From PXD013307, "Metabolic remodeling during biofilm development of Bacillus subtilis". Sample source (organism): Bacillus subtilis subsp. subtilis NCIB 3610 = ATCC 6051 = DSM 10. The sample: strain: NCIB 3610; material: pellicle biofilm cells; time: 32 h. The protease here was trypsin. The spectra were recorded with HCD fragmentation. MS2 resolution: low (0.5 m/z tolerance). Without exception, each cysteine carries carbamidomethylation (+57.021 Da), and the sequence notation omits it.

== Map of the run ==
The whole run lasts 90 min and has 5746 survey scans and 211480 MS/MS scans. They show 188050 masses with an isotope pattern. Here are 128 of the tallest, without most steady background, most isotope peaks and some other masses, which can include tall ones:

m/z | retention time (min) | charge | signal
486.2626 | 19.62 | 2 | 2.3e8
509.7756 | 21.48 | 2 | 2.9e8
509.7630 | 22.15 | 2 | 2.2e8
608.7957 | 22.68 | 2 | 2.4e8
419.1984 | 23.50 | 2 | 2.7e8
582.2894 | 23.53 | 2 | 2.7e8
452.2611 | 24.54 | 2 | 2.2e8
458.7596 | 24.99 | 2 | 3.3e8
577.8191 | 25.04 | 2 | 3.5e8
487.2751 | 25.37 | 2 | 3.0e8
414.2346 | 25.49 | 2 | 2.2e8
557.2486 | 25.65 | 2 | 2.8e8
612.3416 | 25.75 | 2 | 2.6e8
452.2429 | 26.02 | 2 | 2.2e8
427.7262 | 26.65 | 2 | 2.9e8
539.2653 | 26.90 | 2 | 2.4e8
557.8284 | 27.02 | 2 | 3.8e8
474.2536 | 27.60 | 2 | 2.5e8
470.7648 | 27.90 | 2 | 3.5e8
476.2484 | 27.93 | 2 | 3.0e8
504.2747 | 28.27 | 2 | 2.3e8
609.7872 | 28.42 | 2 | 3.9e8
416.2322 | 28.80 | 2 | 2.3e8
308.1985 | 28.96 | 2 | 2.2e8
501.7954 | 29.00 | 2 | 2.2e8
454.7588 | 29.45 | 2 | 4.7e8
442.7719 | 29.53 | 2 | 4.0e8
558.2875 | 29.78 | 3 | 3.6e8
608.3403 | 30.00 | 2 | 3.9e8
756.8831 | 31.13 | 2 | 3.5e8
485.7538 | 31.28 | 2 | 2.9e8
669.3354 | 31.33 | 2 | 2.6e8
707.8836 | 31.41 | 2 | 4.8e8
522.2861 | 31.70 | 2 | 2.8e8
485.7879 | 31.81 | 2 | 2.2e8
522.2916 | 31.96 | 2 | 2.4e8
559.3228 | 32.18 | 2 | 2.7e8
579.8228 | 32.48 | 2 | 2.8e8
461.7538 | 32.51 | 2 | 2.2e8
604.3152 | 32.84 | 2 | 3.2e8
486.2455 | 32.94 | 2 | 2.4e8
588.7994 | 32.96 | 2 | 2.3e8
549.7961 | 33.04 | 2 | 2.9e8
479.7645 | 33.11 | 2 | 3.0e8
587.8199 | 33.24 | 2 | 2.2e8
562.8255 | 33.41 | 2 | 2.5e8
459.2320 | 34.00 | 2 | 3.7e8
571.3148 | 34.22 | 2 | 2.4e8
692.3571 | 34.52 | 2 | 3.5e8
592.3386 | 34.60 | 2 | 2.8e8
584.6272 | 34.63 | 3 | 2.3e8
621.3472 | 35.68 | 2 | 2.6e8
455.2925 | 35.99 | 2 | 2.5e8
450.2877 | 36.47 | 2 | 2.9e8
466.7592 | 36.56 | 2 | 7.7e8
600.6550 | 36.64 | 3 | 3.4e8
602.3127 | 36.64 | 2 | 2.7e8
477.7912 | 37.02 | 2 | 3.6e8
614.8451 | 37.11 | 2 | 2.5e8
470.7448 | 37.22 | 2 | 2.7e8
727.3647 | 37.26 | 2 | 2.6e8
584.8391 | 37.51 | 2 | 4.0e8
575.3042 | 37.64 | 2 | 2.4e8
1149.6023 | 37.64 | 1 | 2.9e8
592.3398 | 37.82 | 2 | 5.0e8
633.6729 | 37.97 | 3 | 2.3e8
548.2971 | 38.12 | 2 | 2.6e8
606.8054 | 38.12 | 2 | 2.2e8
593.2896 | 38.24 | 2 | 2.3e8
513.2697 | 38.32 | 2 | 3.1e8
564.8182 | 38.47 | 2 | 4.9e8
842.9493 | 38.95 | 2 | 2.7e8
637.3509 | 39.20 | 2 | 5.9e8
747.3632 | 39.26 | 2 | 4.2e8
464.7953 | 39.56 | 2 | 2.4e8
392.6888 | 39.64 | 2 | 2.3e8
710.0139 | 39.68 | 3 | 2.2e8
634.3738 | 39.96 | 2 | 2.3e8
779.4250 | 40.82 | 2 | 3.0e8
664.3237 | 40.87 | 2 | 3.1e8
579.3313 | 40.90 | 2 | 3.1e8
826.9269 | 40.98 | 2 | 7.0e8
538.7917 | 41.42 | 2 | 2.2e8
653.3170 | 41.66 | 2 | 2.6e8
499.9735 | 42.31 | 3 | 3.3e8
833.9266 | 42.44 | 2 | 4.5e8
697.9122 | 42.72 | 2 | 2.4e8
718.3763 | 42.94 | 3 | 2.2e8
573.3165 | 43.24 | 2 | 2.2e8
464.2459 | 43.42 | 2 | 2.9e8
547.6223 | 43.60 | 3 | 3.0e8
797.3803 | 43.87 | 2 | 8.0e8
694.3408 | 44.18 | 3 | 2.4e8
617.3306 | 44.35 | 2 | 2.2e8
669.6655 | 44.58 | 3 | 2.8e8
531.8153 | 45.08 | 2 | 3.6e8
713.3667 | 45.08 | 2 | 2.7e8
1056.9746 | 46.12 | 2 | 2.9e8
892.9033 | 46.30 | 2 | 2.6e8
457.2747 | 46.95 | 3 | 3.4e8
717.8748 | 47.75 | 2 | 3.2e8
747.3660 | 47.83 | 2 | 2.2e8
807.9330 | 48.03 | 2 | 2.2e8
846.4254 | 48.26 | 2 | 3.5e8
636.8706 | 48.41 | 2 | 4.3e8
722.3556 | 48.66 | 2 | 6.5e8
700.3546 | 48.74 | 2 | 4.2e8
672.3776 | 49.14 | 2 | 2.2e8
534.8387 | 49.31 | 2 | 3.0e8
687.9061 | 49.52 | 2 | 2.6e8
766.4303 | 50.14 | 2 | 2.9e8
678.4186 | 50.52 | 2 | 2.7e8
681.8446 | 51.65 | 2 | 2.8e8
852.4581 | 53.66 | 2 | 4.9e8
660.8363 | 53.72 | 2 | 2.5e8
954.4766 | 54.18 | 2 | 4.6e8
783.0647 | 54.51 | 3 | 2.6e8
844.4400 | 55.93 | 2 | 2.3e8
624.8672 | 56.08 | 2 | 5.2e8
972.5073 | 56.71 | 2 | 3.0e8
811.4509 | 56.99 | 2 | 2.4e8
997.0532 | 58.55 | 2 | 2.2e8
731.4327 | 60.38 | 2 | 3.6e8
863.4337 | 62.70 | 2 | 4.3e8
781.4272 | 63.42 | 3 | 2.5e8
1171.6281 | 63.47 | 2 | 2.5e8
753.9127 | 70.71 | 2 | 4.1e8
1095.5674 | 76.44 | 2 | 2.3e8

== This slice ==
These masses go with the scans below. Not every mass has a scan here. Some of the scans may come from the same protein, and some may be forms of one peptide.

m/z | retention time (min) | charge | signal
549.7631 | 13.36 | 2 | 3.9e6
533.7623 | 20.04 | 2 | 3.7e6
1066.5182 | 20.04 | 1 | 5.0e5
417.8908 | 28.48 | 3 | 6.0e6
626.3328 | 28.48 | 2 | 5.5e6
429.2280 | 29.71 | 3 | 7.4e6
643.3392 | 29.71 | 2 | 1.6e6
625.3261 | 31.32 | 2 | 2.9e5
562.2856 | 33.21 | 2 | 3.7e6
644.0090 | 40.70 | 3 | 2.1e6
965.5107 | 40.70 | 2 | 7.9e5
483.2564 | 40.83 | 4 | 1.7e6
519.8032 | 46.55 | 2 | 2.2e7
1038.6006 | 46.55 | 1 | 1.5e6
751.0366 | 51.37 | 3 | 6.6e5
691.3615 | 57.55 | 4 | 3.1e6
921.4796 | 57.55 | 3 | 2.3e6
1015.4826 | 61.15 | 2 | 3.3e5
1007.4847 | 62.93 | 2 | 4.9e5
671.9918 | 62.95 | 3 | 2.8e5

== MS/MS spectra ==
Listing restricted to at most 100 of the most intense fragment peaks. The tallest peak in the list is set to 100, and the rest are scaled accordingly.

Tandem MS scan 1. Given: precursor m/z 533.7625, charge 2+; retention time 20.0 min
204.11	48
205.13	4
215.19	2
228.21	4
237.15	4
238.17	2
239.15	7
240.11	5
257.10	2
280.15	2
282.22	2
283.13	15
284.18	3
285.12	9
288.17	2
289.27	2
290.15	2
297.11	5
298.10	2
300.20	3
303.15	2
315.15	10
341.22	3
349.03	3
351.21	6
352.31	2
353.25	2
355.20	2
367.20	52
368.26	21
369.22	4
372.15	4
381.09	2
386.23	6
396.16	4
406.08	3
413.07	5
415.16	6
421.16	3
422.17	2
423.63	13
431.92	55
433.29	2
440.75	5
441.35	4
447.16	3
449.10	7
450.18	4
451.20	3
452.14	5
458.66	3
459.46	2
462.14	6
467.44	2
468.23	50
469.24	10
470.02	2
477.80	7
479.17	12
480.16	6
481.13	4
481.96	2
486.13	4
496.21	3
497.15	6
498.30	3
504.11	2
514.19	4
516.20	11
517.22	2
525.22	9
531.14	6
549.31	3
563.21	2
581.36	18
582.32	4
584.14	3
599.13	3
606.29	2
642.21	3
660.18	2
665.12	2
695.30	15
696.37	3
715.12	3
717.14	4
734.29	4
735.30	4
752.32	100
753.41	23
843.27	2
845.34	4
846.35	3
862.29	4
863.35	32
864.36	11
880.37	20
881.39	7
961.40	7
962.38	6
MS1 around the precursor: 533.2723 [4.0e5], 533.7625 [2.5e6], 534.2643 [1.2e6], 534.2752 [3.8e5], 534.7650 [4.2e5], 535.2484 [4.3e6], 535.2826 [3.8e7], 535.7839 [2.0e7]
Peaks accounted for:
| m/z | ion |
|---|---|
| 752.32 | y7 |
| 431.92 | y8-H2O++ |
| 367.20 | y3 |
| 468.23 | y4 |
| 204.11 | y2 |
| 863.35 | b8 |
| 753.41 | y7 isotope |
| 880.37 | y8 |
| 581.36 | y5 |
| 695.30 | y6 |
| 864.36 | b8 isotope |
| 315.15 | b3 |
| 469.24 | y4 isotope |
| 881.39 | y8 isotope |
| 297.11 | b3-H2O |
| 372.15 | b4 |
| 845.34 | b8-H2O |
| 486.13 | b5 |
| 696.37 | y6 isotope |
Call: DAQGNLTYGK
Assignment confidence: 0.99

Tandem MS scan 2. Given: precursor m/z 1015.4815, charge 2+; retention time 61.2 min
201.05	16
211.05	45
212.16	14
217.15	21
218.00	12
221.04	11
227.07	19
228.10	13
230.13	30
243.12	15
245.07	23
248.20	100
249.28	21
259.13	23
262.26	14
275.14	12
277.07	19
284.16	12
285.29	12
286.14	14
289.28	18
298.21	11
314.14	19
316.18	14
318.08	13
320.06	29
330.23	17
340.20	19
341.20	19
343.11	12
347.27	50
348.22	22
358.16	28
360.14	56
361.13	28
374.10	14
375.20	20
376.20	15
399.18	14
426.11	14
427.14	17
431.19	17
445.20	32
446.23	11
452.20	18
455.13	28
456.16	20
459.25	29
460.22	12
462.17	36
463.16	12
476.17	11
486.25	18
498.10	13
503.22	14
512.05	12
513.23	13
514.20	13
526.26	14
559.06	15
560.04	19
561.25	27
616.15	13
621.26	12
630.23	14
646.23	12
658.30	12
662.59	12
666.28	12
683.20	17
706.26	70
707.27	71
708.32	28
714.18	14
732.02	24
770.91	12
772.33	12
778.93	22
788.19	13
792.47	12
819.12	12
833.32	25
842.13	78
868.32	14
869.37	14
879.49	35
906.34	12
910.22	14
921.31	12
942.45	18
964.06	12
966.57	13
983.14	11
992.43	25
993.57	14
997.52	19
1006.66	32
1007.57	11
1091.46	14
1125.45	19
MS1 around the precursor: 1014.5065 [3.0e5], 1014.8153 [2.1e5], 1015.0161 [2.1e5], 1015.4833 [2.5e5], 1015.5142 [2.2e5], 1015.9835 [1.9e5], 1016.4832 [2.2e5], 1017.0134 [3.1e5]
Peaks accounted for:
| m/z | ion |
|---|---|
| 879.49 | y7 |
| 1006.66 | prec-H2O++ |
| 358.16 | b3-H2O or y3-NH3 |
| 561.25 | y4 |
| 992.43 | y8 |
| 259.13 | b2-H2O |
| 375.20 | y3 |
| 277.07 | b2 |
| 486.25 | b4-H2O |
| 993.57 | y8 isotope |
| 1091.46 | y9 |
| 262.26 | y2 |
| 646.23 | b5-H2O |
| 921.31 | b7-H2O |
| 476.17 | a4 |
Call: EM[Oxidation]VQCQFVIFGNWLDK
Assignment confidence: 0.99

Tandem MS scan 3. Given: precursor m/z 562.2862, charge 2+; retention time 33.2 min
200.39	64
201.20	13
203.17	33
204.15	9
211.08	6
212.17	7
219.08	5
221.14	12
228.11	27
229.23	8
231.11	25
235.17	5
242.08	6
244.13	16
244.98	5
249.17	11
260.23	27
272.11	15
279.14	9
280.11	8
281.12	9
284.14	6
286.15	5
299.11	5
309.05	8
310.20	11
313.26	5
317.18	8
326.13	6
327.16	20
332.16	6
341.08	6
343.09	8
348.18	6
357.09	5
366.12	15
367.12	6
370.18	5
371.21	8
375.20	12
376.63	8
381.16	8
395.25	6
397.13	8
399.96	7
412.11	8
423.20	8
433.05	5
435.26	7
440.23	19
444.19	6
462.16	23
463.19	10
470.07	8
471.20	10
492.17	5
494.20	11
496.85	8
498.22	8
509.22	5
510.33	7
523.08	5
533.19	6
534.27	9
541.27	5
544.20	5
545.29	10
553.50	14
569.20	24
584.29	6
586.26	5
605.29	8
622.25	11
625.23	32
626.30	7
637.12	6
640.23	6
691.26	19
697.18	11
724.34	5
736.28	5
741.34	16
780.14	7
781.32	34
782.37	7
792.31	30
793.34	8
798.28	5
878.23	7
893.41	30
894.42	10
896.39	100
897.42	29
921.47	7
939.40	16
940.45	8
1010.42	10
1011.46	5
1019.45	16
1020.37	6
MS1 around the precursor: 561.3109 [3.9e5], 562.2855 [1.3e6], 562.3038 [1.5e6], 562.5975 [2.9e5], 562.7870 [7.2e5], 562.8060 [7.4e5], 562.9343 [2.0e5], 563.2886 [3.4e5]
Peaks accounted for:
| m/z | ion |
|---|---|
| 896.39 | y8 |
| 781.32 | y7 |
| 625.23 | y5 |
| 897.42 | y8 isotope |
| 260.23 | y2 |
| 228.11 | b2 |
| 462.16 | y4 |
| 553.50 | prec-H2O++ |
| 375.20 | y3 |
| 463.19 | y4 isotope |
| 471.20 | a5 |
| 343.09 | b3 |
| 782.37 | y7 isotope |
| 626.30 | y5 isotope |
| 444.19 | y4-H2O |
| 211.08 | b2-NH3 |
| 326.13 | b3-NH3 |
| 724.34 | y6 |
Call: NIDGVYSDLK
Assignment confidence: 0.99

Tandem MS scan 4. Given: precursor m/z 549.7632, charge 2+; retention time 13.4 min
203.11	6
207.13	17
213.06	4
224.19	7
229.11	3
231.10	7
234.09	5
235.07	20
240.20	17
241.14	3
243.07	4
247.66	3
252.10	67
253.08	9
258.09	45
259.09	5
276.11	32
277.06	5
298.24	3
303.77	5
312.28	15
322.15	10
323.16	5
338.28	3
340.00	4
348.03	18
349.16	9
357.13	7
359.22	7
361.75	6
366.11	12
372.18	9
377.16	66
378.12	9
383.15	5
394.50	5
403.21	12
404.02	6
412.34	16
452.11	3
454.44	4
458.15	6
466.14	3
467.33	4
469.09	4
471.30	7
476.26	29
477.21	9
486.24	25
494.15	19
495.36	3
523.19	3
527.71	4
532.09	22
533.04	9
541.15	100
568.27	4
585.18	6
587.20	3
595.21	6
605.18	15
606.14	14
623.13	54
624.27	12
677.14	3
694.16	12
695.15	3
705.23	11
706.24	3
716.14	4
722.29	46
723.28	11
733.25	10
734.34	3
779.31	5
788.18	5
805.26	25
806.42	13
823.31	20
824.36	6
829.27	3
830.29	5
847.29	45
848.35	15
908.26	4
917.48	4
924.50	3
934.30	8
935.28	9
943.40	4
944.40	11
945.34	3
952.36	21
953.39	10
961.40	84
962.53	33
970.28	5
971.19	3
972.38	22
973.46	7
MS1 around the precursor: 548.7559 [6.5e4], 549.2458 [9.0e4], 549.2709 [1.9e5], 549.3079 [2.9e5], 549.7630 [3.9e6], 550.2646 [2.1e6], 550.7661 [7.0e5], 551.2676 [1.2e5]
Peaks accounted for:
| m/z | ion |
|---|---|
| 961.40 | y8 |
| 252.10 | b2 |
| 377.16 | y3 |
| 623.13 | b5 |
| 722.29 | b6 |
| 847.29 | y7 |
| 258.09 | y2-H2O |
| 962.53 | y8 isotope |
| 276.11 | y2 |
| 476.26 | y4 |
| 805.26 | b7-H2O |
| 952.36 | b8 |
| 235.07 | b2-NH3 |
| 823.31 | b7 |
| 494.15 | b4 |
| 348.03 | b3-H2O |
| 605.18 | y5 or b5-H2O |
| 848.35 | y7 isotope |
| 806.42 | b7-H2O isotope |
| 366.11 | b3 |
| 624.27 | b5 isotope |
| 723.28 | b6 isotope |
| 944.40 | y8-NH3 |
| 705.23 | b6-NH3 |
| 733.25 | y6 |
| 953.39 | b8 isotope |
| 935.28 | b8-NH3 |
| 378.12 | y3 isotope |
| 477.21 | y4 isotope |
| 934.30 | b8-H2O |
| 824.36 | b7 isotope |
| 595.21 | a5 |
| 830.29 | y7-NH3 |
| 234.09 | b2-H2O |
| 943.40 | y8-H2O |
| 945.34 | y8-NH3 isotope |
| 587.20 | y5-H2O |
| 466.14 | a4 |
| 706.24 | b6-NH3 isotope |
| 734.34 | y6 isotope |
Call: HNNQEVTEK
Assignment confidence: 0.99

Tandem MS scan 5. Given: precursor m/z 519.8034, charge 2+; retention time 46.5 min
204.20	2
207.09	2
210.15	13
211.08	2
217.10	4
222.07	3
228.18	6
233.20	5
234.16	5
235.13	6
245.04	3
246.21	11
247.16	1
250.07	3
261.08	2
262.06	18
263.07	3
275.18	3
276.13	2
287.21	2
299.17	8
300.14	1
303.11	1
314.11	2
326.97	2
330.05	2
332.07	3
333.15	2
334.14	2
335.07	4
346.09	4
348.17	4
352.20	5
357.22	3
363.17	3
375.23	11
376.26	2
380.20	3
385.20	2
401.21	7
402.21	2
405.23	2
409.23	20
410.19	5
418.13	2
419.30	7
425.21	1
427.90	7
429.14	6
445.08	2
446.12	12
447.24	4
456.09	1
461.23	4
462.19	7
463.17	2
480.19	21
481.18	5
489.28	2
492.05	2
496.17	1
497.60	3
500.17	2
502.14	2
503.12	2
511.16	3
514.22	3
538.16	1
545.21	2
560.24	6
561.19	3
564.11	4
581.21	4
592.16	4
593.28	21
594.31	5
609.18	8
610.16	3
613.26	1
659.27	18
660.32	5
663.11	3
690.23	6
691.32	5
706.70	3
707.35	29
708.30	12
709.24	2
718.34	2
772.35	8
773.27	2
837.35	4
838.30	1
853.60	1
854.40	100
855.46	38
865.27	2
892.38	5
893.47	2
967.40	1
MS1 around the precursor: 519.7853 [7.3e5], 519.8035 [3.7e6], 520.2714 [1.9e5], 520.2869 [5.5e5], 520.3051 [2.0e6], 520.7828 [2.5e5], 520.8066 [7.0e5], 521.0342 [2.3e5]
Peaks accounted for:
| m/z | ion |
|---|---|
| 854.40 | y7 |
| 855.46 | y7 isotope |
| 707.35 | y6 |
| 480.19 | y4 |
| 593.28 | y5 |
| 409.23 | y3 |
| 708.30 | y6 isotope |
| 446.12 | b4 |
| 246.21 | y2 |
| 594.31 | y5 isotope |
| 481.18 | y4 isotope |
| 892.38 | b8 |
| 410.19 | y3 isotope |
| 447.24 | b4 isotope |
| 837.35 | y7-NH3 |
| 332.07 | b3 |
| 893.47 | b8 isotope |
| 838.30 | y7-NH3 isotope |
Call: AIFNLAYVK
Assignment confidence: 0.99

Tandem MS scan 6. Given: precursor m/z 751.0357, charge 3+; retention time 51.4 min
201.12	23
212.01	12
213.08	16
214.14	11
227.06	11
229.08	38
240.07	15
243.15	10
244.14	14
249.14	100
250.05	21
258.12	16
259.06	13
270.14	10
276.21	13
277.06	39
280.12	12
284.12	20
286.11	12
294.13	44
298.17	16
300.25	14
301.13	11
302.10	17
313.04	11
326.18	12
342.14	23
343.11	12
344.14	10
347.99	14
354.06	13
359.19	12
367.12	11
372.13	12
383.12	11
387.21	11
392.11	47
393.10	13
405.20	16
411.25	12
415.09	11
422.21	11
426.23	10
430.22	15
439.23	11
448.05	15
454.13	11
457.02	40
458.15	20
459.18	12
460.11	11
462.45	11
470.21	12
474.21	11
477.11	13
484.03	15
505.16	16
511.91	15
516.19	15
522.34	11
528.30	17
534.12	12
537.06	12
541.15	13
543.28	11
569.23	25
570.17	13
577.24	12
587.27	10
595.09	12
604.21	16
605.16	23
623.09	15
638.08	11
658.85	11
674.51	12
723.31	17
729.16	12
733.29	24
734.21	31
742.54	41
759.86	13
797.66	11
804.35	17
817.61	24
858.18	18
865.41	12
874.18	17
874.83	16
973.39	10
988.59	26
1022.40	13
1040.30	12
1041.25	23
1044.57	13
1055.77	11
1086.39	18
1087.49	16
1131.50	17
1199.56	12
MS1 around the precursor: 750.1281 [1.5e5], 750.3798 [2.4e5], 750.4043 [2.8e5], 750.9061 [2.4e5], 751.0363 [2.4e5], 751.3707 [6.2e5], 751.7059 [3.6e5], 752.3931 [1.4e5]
Peaks accounted for:
| m/z | ion |
|---|---|
| 249.14 | a2 |
| 392.11 | b3 |
| 294.13 | y2 |
| 457.02 | y3 |
| 277.06 | b2 |
| 229.08 | y3++ |
| 733.29 | y5 or b6 |
| 817.61 | y14++ |
| 804.35 | y6 or b7 |
| 505.16 | b4 |
| 604.21 | y4 |
| 393.10 | b3 isotope |
| 759.86 | y13++ or b14++ |
| 587.27 | y4-NH3 |
Call: YLDLLDANANTDKAEFYFK
Assignment confidence: 0.99

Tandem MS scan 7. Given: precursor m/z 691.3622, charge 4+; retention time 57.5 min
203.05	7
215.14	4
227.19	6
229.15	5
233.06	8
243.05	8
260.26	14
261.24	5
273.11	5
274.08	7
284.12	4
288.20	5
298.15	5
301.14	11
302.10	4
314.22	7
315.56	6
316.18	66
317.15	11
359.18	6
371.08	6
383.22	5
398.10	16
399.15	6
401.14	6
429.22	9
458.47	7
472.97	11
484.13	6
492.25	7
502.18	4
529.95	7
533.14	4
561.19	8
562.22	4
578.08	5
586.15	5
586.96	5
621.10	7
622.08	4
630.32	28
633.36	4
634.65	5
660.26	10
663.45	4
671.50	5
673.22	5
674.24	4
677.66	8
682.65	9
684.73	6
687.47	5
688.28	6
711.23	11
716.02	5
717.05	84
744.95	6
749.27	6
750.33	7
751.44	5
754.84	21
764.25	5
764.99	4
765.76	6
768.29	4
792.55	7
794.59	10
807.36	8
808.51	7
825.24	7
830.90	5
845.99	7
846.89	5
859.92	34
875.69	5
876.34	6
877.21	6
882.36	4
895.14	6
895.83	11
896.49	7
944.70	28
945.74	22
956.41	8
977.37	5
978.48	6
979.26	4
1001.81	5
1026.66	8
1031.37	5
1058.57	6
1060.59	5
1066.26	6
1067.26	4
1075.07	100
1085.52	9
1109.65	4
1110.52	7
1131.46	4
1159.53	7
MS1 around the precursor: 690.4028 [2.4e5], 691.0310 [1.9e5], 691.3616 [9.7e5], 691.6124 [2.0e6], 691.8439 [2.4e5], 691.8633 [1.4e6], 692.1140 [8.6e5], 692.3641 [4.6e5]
Peaks accounted for:
| m/z | ion |
|---|---|
| 717.05 | y17+++ |
| 859.92 | y21+++ |
| 630.32 | y15+++ |
| 944.70 | y7 or y15++ |
| 754.84 | y18+++ |
| 260.26 | y2 |
| 472.97 | y7++ |
| 794.59 | y13++ |
| 807.36 | y6 |
| 458.47 | y4 |
| 1058.57 | y8 |
Call: SVSDLIPYHYVTTDINHWYVVIK
Assignment confidence: 0.99

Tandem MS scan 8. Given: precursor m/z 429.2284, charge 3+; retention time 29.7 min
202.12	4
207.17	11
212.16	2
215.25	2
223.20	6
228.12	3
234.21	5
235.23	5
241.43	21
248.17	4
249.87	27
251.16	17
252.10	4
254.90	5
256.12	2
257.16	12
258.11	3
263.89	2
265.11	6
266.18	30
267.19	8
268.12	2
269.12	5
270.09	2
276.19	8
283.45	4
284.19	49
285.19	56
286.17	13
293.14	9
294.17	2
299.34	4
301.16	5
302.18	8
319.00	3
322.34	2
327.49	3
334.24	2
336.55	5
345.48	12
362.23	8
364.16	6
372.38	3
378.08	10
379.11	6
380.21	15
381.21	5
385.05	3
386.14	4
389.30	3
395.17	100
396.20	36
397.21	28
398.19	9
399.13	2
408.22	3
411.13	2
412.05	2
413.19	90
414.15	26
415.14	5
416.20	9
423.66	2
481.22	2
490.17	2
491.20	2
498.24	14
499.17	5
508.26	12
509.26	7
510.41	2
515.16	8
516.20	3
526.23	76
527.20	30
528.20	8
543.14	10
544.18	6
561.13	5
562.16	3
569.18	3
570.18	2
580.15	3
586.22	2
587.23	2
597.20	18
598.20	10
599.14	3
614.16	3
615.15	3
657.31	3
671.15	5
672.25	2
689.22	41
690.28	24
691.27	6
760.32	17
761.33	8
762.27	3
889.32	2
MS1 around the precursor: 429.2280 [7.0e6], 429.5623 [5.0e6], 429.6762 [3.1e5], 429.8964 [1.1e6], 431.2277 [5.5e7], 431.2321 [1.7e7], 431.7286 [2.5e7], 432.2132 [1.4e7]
Peaks accounted for:
| m/z | ion |
|---|---|
| 395.17 | b3-H2O |
| 413.19 | b3 |
| 526.23 | y4 or b4 |
| 285.19 | b2 |
| 284.19 | y2 |
| 689.22 | y5 |
| 396.20 | b3-H2O isotope |
| 266.18 | y2-H2O |
| 397.21 | y3 |
| 414.15 | b3 isotope |
| 690.28 | y5 isotope |
| 597.20 | b5 |
| 760.32 | y6 or b6 |
| 380.21 | y3-NH3 |
| 498.24 | a4 |
| 257.16 | a2 |
| 508.26 | b4-H2O or y4-H2O |
| 345.48 | y5++ |
| 207.17 | b3++ |
| 398.19 | y3 isotope |
| 381.21 | y3-NH3 isotope |
| 889.32 | b7 |
Call: HFQIAYEIHK
Assignment confidence: 0.99

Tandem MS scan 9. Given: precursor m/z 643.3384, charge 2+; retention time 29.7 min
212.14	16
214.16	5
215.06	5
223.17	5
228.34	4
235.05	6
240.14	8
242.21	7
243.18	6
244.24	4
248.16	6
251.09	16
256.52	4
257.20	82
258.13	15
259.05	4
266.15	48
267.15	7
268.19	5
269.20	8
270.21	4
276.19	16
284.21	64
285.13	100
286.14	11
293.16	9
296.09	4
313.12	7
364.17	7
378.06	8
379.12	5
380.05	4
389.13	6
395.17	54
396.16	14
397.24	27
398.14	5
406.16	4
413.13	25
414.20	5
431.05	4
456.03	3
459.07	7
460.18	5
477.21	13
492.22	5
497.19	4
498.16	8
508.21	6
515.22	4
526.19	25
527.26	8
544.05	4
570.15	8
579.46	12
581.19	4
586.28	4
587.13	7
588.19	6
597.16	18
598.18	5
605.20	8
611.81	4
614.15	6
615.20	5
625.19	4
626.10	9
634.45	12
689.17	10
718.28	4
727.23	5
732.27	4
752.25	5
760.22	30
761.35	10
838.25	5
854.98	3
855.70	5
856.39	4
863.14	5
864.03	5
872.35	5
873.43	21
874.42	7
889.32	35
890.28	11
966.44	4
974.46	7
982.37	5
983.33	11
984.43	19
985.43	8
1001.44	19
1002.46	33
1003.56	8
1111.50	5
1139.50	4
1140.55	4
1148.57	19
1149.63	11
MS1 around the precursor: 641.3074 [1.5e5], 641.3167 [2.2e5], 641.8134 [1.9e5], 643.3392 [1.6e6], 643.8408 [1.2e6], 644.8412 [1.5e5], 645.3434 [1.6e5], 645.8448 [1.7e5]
Same neutral mass as scan 8, in a different charge state and at about the same time. The peaks in common include that scan's b2, b3, b5, b7, y2, y3 and y5.
Peaks accounted for:
| m/z | ion |
|---|---|
| 285.13 | b2 |
| 257.20 | a2 |
| 284.21 | y2 |
| 395.17 | b3-H2O |
| 266.15 | y2-H2O |
| 889.32 | b7 |
| 1002.46 | b8 |
| 760.22 | b6 or y6 |
| 397.24 | y3 |
| 413.13 | b3 |
| 526.19 | y4 or b4 |
| 873.43 | y7 |
| 984.43 | b8-H2O or y8-NH3 |
| 1148.57 | y9 |
| 1001.44 | y8 |
| 597.16 | b5 |
| 634.45 | prec-H2O++ |
| 890.28 | b7 isotope |
| 1149.63 | y9 isotope |
| 689.17 | y5 |
| 1003.56 | b8 isotope |
| 498.16 | a4 |
| 974.46 | a8 |
| 874.42 | y7 isotope |
| 398.14 | y3 isotope |
| 598.18 | b5 isotope |
| 1111.50 | a9 |
| 872.35 | b7-NH3 |
| 414.20 | b3 isotope |
| 856.39 | y7-NH3 |
| 1139.50 | b9 |
| 732.27 | a6 |
Call: HFQIAYEIHK
Assignment confidence: 0.99

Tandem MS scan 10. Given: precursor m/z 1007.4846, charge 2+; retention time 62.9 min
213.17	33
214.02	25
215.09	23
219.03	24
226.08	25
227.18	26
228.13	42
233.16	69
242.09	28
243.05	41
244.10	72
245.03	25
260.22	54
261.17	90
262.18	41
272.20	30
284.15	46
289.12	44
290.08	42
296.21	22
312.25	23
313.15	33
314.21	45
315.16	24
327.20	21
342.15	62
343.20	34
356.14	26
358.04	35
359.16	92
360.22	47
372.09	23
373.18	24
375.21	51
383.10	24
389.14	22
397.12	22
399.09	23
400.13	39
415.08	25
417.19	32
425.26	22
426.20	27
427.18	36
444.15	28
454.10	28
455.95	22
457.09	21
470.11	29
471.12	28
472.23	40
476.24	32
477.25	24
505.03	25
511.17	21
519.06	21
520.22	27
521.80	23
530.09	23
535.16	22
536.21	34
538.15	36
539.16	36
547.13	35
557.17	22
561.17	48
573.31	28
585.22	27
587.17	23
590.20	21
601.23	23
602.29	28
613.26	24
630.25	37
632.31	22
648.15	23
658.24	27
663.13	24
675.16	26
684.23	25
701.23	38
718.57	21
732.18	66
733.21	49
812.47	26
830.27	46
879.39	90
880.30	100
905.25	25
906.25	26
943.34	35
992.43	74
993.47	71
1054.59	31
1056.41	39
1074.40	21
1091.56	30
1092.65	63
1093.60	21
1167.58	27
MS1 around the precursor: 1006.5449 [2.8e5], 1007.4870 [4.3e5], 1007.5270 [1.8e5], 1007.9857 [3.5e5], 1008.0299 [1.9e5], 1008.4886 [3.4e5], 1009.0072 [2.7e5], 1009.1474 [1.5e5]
Compared with scan 2, the neutral mass is about 15.99 Da lighter. Shared peaks include that scan's y3, y4, y7, y8 and y9. Moved by the same mass: scan 2's b2 to 261.17.
Peaks accounted for:
| m/z | ion |
|---|---|
| 879.39 | y7 |
| 261.17 | b2 |
| 992.43 | y8 |
| 233.16 | a2 |
| 732.18 | y6 |
| 342.15 | b3-H2O |
| 375.21 | y3 |
| 561.17 | y4 |
| 243.05 | b2-H2O |
| 630.25 | b5-H2O |
| 1091.56 | y9 |
| 470.11 | b4-H2O |
| 658.24 | y5-NH3 |
| 906.25 | b7-NH3 |
| 905.25 | b7-H2O |
| 648.15 | b5 |
Call: EMVQCQFVIFGNWLDK
Assignment confidence: 0.99

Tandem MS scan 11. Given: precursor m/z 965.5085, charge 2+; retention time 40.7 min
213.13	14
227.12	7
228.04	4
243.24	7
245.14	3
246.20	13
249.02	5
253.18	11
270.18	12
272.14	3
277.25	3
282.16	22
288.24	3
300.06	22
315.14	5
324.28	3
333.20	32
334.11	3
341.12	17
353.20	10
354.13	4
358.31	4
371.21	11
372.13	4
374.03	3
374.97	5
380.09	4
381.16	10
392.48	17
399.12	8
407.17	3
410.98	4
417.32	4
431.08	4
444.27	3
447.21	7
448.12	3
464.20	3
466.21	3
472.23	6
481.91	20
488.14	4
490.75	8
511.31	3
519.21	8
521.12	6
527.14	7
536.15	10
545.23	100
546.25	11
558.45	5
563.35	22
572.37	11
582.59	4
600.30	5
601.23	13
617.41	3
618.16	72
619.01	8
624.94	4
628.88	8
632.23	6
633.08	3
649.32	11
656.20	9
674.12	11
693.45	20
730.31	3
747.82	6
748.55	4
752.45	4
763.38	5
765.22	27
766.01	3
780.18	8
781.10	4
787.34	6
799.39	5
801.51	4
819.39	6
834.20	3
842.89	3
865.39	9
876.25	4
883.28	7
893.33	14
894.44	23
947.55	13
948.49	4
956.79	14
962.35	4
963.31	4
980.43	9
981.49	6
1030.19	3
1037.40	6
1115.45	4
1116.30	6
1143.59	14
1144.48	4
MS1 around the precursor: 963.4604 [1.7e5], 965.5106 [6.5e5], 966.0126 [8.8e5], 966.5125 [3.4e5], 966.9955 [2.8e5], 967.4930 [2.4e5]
Peaks accounted for:
| m/z | ion |
|---|---|
| 545.23 | y5 |
| 333.20 | y3 |
| 693.45 | b11++ |
| 956.79 | prec-H2O++ |
| 1143.59 | b9 |
| 893.33 | b7 |
| 246.20 | y2 |
| 270.18 | b2 |
| 649.32 | b5 |
| 253.18 | b2-NH3 |
| 572.37 | b9++ |
| 546.25 | y5 isotope |
| 536.15 | b4 |
| 865.39 | a7 |
| 656.20 | y6-H2O |
| 980.43 | b8 |
| 628.88 | b10++ |
| 519.21 | b4-NH3 |
| 1037.40 | y9 |
| 981.49 | b8 isotope |
| 787.34 | y7 |
| 763.38 | b6-NH3 |
| 315.14 | y3-H2O |
| 752.45 | a6 |
| 1144.48 | b9 isotope |
| 407.17 | b3 |
Call: LRHEIMLSYLEPDSVK
Assignment confidence: 0.99

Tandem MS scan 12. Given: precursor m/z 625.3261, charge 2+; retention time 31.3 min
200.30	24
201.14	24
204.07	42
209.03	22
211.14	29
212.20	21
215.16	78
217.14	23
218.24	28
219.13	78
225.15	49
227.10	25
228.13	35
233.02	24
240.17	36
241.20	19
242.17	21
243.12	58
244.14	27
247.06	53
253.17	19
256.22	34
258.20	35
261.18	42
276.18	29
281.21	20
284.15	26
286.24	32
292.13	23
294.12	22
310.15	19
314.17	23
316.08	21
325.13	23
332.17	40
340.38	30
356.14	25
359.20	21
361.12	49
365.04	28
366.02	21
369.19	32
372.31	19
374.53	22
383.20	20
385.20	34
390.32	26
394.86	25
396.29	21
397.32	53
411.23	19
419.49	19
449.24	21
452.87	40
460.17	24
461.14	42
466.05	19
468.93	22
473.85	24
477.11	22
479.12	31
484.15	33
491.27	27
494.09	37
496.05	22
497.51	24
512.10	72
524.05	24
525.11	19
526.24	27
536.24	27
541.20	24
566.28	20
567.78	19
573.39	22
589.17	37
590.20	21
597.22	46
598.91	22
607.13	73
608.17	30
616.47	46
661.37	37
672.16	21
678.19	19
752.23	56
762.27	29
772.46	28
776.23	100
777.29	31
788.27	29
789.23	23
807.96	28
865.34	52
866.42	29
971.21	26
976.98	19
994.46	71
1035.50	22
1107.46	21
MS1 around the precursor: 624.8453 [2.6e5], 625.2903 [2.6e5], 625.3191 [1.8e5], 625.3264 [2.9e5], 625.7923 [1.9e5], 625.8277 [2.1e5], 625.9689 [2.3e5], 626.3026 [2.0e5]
Peaks accounted for:
| m/z | ion |
|---|---|
| 994.46 | y8 |
| 752.23 | y6 |
| 865.34 | y7 |
| 616.47 | prec-H2O++ |
| 461.14 | y4 |
| 332.17 | y3 |
| 589.17 | y5 |
| 661.37 | b6 |
| 228.13 | a3 |
| 256.22 | b3 |
| 385.20 | b4 |
| 866.42 | y7 isotope |
| 1107.46 | y9 |
Call: AALELYQEGQK
Assignment confidence: 0.99

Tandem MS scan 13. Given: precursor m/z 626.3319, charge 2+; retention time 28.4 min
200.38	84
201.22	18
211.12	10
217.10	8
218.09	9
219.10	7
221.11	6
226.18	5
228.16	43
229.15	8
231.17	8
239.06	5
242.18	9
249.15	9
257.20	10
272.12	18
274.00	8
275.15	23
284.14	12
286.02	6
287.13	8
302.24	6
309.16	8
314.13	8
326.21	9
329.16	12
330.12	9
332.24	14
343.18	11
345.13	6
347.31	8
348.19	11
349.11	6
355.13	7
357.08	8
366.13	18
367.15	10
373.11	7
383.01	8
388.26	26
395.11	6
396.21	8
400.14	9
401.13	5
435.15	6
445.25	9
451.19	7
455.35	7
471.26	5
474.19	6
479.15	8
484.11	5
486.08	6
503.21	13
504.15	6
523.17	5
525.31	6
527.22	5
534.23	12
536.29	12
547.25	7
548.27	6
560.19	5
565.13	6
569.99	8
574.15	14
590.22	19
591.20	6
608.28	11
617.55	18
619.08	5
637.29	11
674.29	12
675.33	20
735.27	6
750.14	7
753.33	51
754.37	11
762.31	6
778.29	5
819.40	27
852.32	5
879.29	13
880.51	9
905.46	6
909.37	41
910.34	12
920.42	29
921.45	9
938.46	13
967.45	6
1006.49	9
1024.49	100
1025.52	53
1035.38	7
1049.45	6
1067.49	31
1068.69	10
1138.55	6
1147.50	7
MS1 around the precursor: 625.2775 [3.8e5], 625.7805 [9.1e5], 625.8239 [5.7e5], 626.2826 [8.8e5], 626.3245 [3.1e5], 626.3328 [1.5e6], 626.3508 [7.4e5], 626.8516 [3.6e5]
Against scan 3, this peptide measures about 128.09 Da heavier. Shared peaks include that scan's b2 and b3. Shifted by that mass: scan 3's y2 to 388.26 (y3 here), y3 to 503.21 (y4 here), y4 to 590.22 (y5 here), y5 to 753.33 (y6 here), y7 to 909.37 (y8 here).
Peaks accounted for:
| m/z | ion |
|---|---|
| 1024.49 | y9 |
| 1025.52 | y9 isotope |
| 753.33 | y6 |
| 228.16 | b2 |
| 909.37 | y8 |
| 388.26 | y3 |
| 275.15 | y2 |
| 590.22 | y5 |
| 617.55 | prec-H2O++ |
| 503.21 | y4 |
| 910.34 | y8 isotope |
| 343.18 | b3 |
| 754.37 | y6 isotope |
| 257.20 | y2-H2O |
| 211.12 | b2-NH3 |
| 1006.49 | y9-H2O |
| 400.14 | b4 |
| 383.01 | b4-NH3 |
| 735.27 | y6-H2O |
| 504.15 | y4 isotope |
| 591.20 | y5 isotope |
Call: NIDGVYSDLKK
Assignment confidence: 0.99

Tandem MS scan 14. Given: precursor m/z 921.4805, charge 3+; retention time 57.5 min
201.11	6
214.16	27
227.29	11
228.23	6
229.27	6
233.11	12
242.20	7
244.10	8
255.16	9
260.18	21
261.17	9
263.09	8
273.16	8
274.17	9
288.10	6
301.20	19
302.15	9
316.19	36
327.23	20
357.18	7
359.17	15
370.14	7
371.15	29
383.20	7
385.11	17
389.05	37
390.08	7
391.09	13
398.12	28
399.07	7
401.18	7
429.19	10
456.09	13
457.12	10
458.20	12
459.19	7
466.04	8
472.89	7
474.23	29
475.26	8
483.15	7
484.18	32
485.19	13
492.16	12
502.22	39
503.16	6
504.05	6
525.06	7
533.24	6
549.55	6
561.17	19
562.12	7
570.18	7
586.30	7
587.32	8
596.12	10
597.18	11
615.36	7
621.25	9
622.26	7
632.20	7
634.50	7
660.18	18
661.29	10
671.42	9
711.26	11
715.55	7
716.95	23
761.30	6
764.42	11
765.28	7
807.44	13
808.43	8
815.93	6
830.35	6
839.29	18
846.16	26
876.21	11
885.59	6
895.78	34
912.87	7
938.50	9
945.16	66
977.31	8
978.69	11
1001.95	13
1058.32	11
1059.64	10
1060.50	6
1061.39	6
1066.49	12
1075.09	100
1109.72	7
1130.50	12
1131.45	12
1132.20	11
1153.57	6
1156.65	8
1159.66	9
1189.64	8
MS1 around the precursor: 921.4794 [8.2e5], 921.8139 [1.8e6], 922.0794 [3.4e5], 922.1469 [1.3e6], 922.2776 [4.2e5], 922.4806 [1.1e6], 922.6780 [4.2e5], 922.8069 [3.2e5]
The same neutral mass as scan 7, at another charge and at about the same time. Recurring here: scan 7's y2, y4, y6, y7++ and y17+++.
Peaks accounted for:
| m/z | ion |
|---|---|
| 502.22 | b5 |
| 389.05 | b4 |
| 484.18 | b5-H2O |
| 371.15 | b4-H2O |
| 474.23 | a5 |
| 716.95 | y17+++ |
| 260.18 | y2 |
| 359.17 | y3 |
| 807.44 | y6 |
| 485.19 | b5-H2O isotope |
| 458.20 | y4 |
| 876.21 | y14++ |
| 978.69 | b17++ |
| 621.25 | y5 |
| 274.17 | b3 |
| 808.43 | y6 isotope |
| 587.32 | a6 |
| 242.20 | y2-H2O |
| 390.08 | b4 isotope |
| 615.36 | b6 |
| 472.89 | y7++ |
| 586.30 | y9++ |
| 503.16 | b5 isotope |
Call: SVSDLIPYHYVTTDINHWYVVIK
Assignment confidence: 0.99

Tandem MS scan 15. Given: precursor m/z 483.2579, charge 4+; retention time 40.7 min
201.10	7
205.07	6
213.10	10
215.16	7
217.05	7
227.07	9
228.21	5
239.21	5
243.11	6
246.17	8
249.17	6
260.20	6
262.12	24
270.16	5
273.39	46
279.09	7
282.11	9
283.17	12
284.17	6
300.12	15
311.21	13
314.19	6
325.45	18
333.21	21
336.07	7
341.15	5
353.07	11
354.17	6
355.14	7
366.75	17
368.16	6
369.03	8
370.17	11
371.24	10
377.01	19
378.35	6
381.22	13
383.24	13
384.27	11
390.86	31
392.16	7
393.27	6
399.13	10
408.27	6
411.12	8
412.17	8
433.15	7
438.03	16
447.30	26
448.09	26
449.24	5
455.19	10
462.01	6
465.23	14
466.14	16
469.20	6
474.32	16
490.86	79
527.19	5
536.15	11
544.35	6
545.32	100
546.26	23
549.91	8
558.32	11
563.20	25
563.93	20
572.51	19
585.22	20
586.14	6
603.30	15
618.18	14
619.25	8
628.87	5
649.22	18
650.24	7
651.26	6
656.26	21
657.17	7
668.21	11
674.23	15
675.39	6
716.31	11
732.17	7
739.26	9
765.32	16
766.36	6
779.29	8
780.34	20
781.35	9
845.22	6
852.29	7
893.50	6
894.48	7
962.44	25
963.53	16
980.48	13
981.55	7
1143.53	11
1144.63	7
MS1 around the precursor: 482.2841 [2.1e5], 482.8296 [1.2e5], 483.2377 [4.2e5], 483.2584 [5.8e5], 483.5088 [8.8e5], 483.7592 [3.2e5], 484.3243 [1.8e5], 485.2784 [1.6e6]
The same neutral mass as scan 11, at another charge and at about the same time. The peaks in common include that scan's b7, b8, b9, b9++, b10++, y2, y3 and y5.
Peaks accounted for:
| m/z | ion |
|---|---|
| 545.32 | y5 |
| 490.86 | b8++ |
| 273.39 | y5++ |
| 390.86 | b6++ |
| 447.30 | b7++ |
| 962.44 | b8-H2O |
| 546.26 | y5 isotope |
| 656.26 | y6-H2O |
| 333.21 | y3 |
| 780.34 | b6 |
| 572.51 | b9++ |
| 649.22 | b5 |
| 325.45 | b5++ |
| 963.53 | b8-H2O isotope |
| 674.23 | y6 |
| 980.48 | b8 |
| 1143.53 | b9 |
| 536.15 | b4 |
| 781.35 | b6 isotope |
| 246.17 | y2 |
| 657.17 | y6-H2O isotope |
| 981.55 | b8 isotope |
| 1144.63 | b9 isotope |
| 650.24 | b5 isotope |
| 893.50 | b7 |
| 675.39 | y6 isotope |
| 527.19 | y5-H2O |
| 270.16 | b2 |
| 628.87 | b10++ |
Call: LRHEIMLSYLEPDSVK
Assignment confidence: 0.99

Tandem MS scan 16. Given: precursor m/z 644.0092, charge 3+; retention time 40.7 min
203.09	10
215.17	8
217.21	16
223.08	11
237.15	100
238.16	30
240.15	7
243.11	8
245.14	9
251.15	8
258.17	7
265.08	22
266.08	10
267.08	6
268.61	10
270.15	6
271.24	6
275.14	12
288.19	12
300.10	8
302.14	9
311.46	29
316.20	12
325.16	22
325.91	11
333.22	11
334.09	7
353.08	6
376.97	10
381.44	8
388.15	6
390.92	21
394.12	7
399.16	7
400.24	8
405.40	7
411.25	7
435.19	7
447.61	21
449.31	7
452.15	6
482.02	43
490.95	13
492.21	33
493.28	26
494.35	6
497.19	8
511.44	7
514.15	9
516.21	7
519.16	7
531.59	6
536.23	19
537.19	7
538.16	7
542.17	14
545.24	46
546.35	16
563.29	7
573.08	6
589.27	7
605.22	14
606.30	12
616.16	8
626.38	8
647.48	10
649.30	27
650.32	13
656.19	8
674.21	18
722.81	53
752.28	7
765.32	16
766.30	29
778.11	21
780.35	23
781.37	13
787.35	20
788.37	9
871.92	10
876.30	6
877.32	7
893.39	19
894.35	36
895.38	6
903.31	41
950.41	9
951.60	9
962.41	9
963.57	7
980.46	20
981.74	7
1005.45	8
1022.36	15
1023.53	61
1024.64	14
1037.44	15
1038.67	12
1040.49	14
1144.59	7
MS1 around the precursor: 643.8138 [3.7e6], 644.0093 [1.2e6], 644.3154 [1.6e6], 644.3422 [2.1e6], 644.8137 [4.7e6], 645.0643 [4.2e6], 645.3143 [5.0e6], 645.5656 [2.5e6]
The same neutral mass as scan 15, at another charge and at about the same time. The peaks in common include that scan's b6, b6++, b7, b8, b8++, y3, y5 and y6.
Peaks accounted for:
| m/z | ion |
|---|---|
| 545.24 | y5 |
| 649.30 | b5 |
| 780.35 | b6 |
| 325.16 | b5++ |
| 390.92 | b6++ |
| 787.35 | y7 |
| 980.46 | b8 |
| 893.39 | b7 |
| 536.23 | b4 |
| 674.21 | y6 |
| 546.35 | y5 isotope |
| 1037.44 | y9 |
| 490.95 | b8++ |
| 781.37 | b6 isotope |
| 650.32 | b5 isotope |
| 333.22 | y3 |
| 268.61 | b4++ |
| 950.41 | y8 |
| 788.37 | y7 isotope |
| 962.41 | b8-H2O |
| 394.12 | y7++ |
| 537.19 | b4 isotope |
| 270.15 | b2 |
Call: LRHEIMLSYLEPDSVK
Assignment confidence: 0.99

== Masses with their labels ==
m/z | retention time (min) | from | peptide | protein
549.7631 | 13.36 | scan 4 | HNNQEVTEK | rapP
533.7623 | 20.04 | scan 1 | DAQGNLTYGK | rapP
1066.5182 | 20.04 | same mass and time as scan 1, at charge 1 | DAQGNLTYGK | rapP
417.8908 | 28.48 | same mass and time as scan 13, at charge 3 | NIDGVYSDLKK | rapP
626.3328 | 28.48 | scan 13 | NIDGVYSDLKK | rapP
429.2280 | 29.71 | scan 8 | HFQIAYEIHK | rapP
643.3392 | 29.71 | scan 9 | HFQIAYEIHK | rapP
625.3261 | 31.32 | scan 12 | AALELYQEGQK | rapP
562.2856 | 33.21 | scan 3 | NIDGVYSDLK | rapP
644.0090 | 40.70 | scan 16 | LRHEIMLSYLEPDSVK | rapP
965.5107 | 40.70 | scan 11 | LRHEIMLSYLEPDSVK | rapP
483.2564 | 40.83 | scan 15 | LRHEIMLSYLEPDSVK | rapP
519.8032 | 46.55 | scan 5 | AIFNLAYVK | rapP
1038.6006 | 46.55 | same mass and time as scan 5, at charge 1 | AIFNLAYVK | rapP
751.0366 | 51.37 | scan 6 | YLDLLDANANTDKAEFYFK | rapP
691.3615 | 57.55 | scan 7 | SVSDLIPYHYVTTDINHWYVVIK | rapP
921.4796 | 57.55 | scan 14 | SVSDLIPYHYVTTDINHWYVVIK | rapP
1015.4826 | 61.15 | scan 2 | EM[Oxidation]VQCQFVIFGNWLDK | rapP
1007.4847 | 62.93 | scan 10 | EMVQCQFVIFGNWLDK | rapP
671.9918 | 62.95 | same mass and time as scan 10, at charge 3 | EMVQCQFVIFGNWLDK | rapP

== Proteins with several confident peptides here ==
- Scans 1, 2, 3, 4, 5, 6, 7, 8, 9, 10, 11, 12, 13, 14, 15 and 16: 11 peptides of Rap phosphatase (rapP, R9RWQ9). These scans cover residues 2-24, 60-86, 131-149, 179-204, 253-262, 272-280, 288-298 and 303-311 of its 387 residues.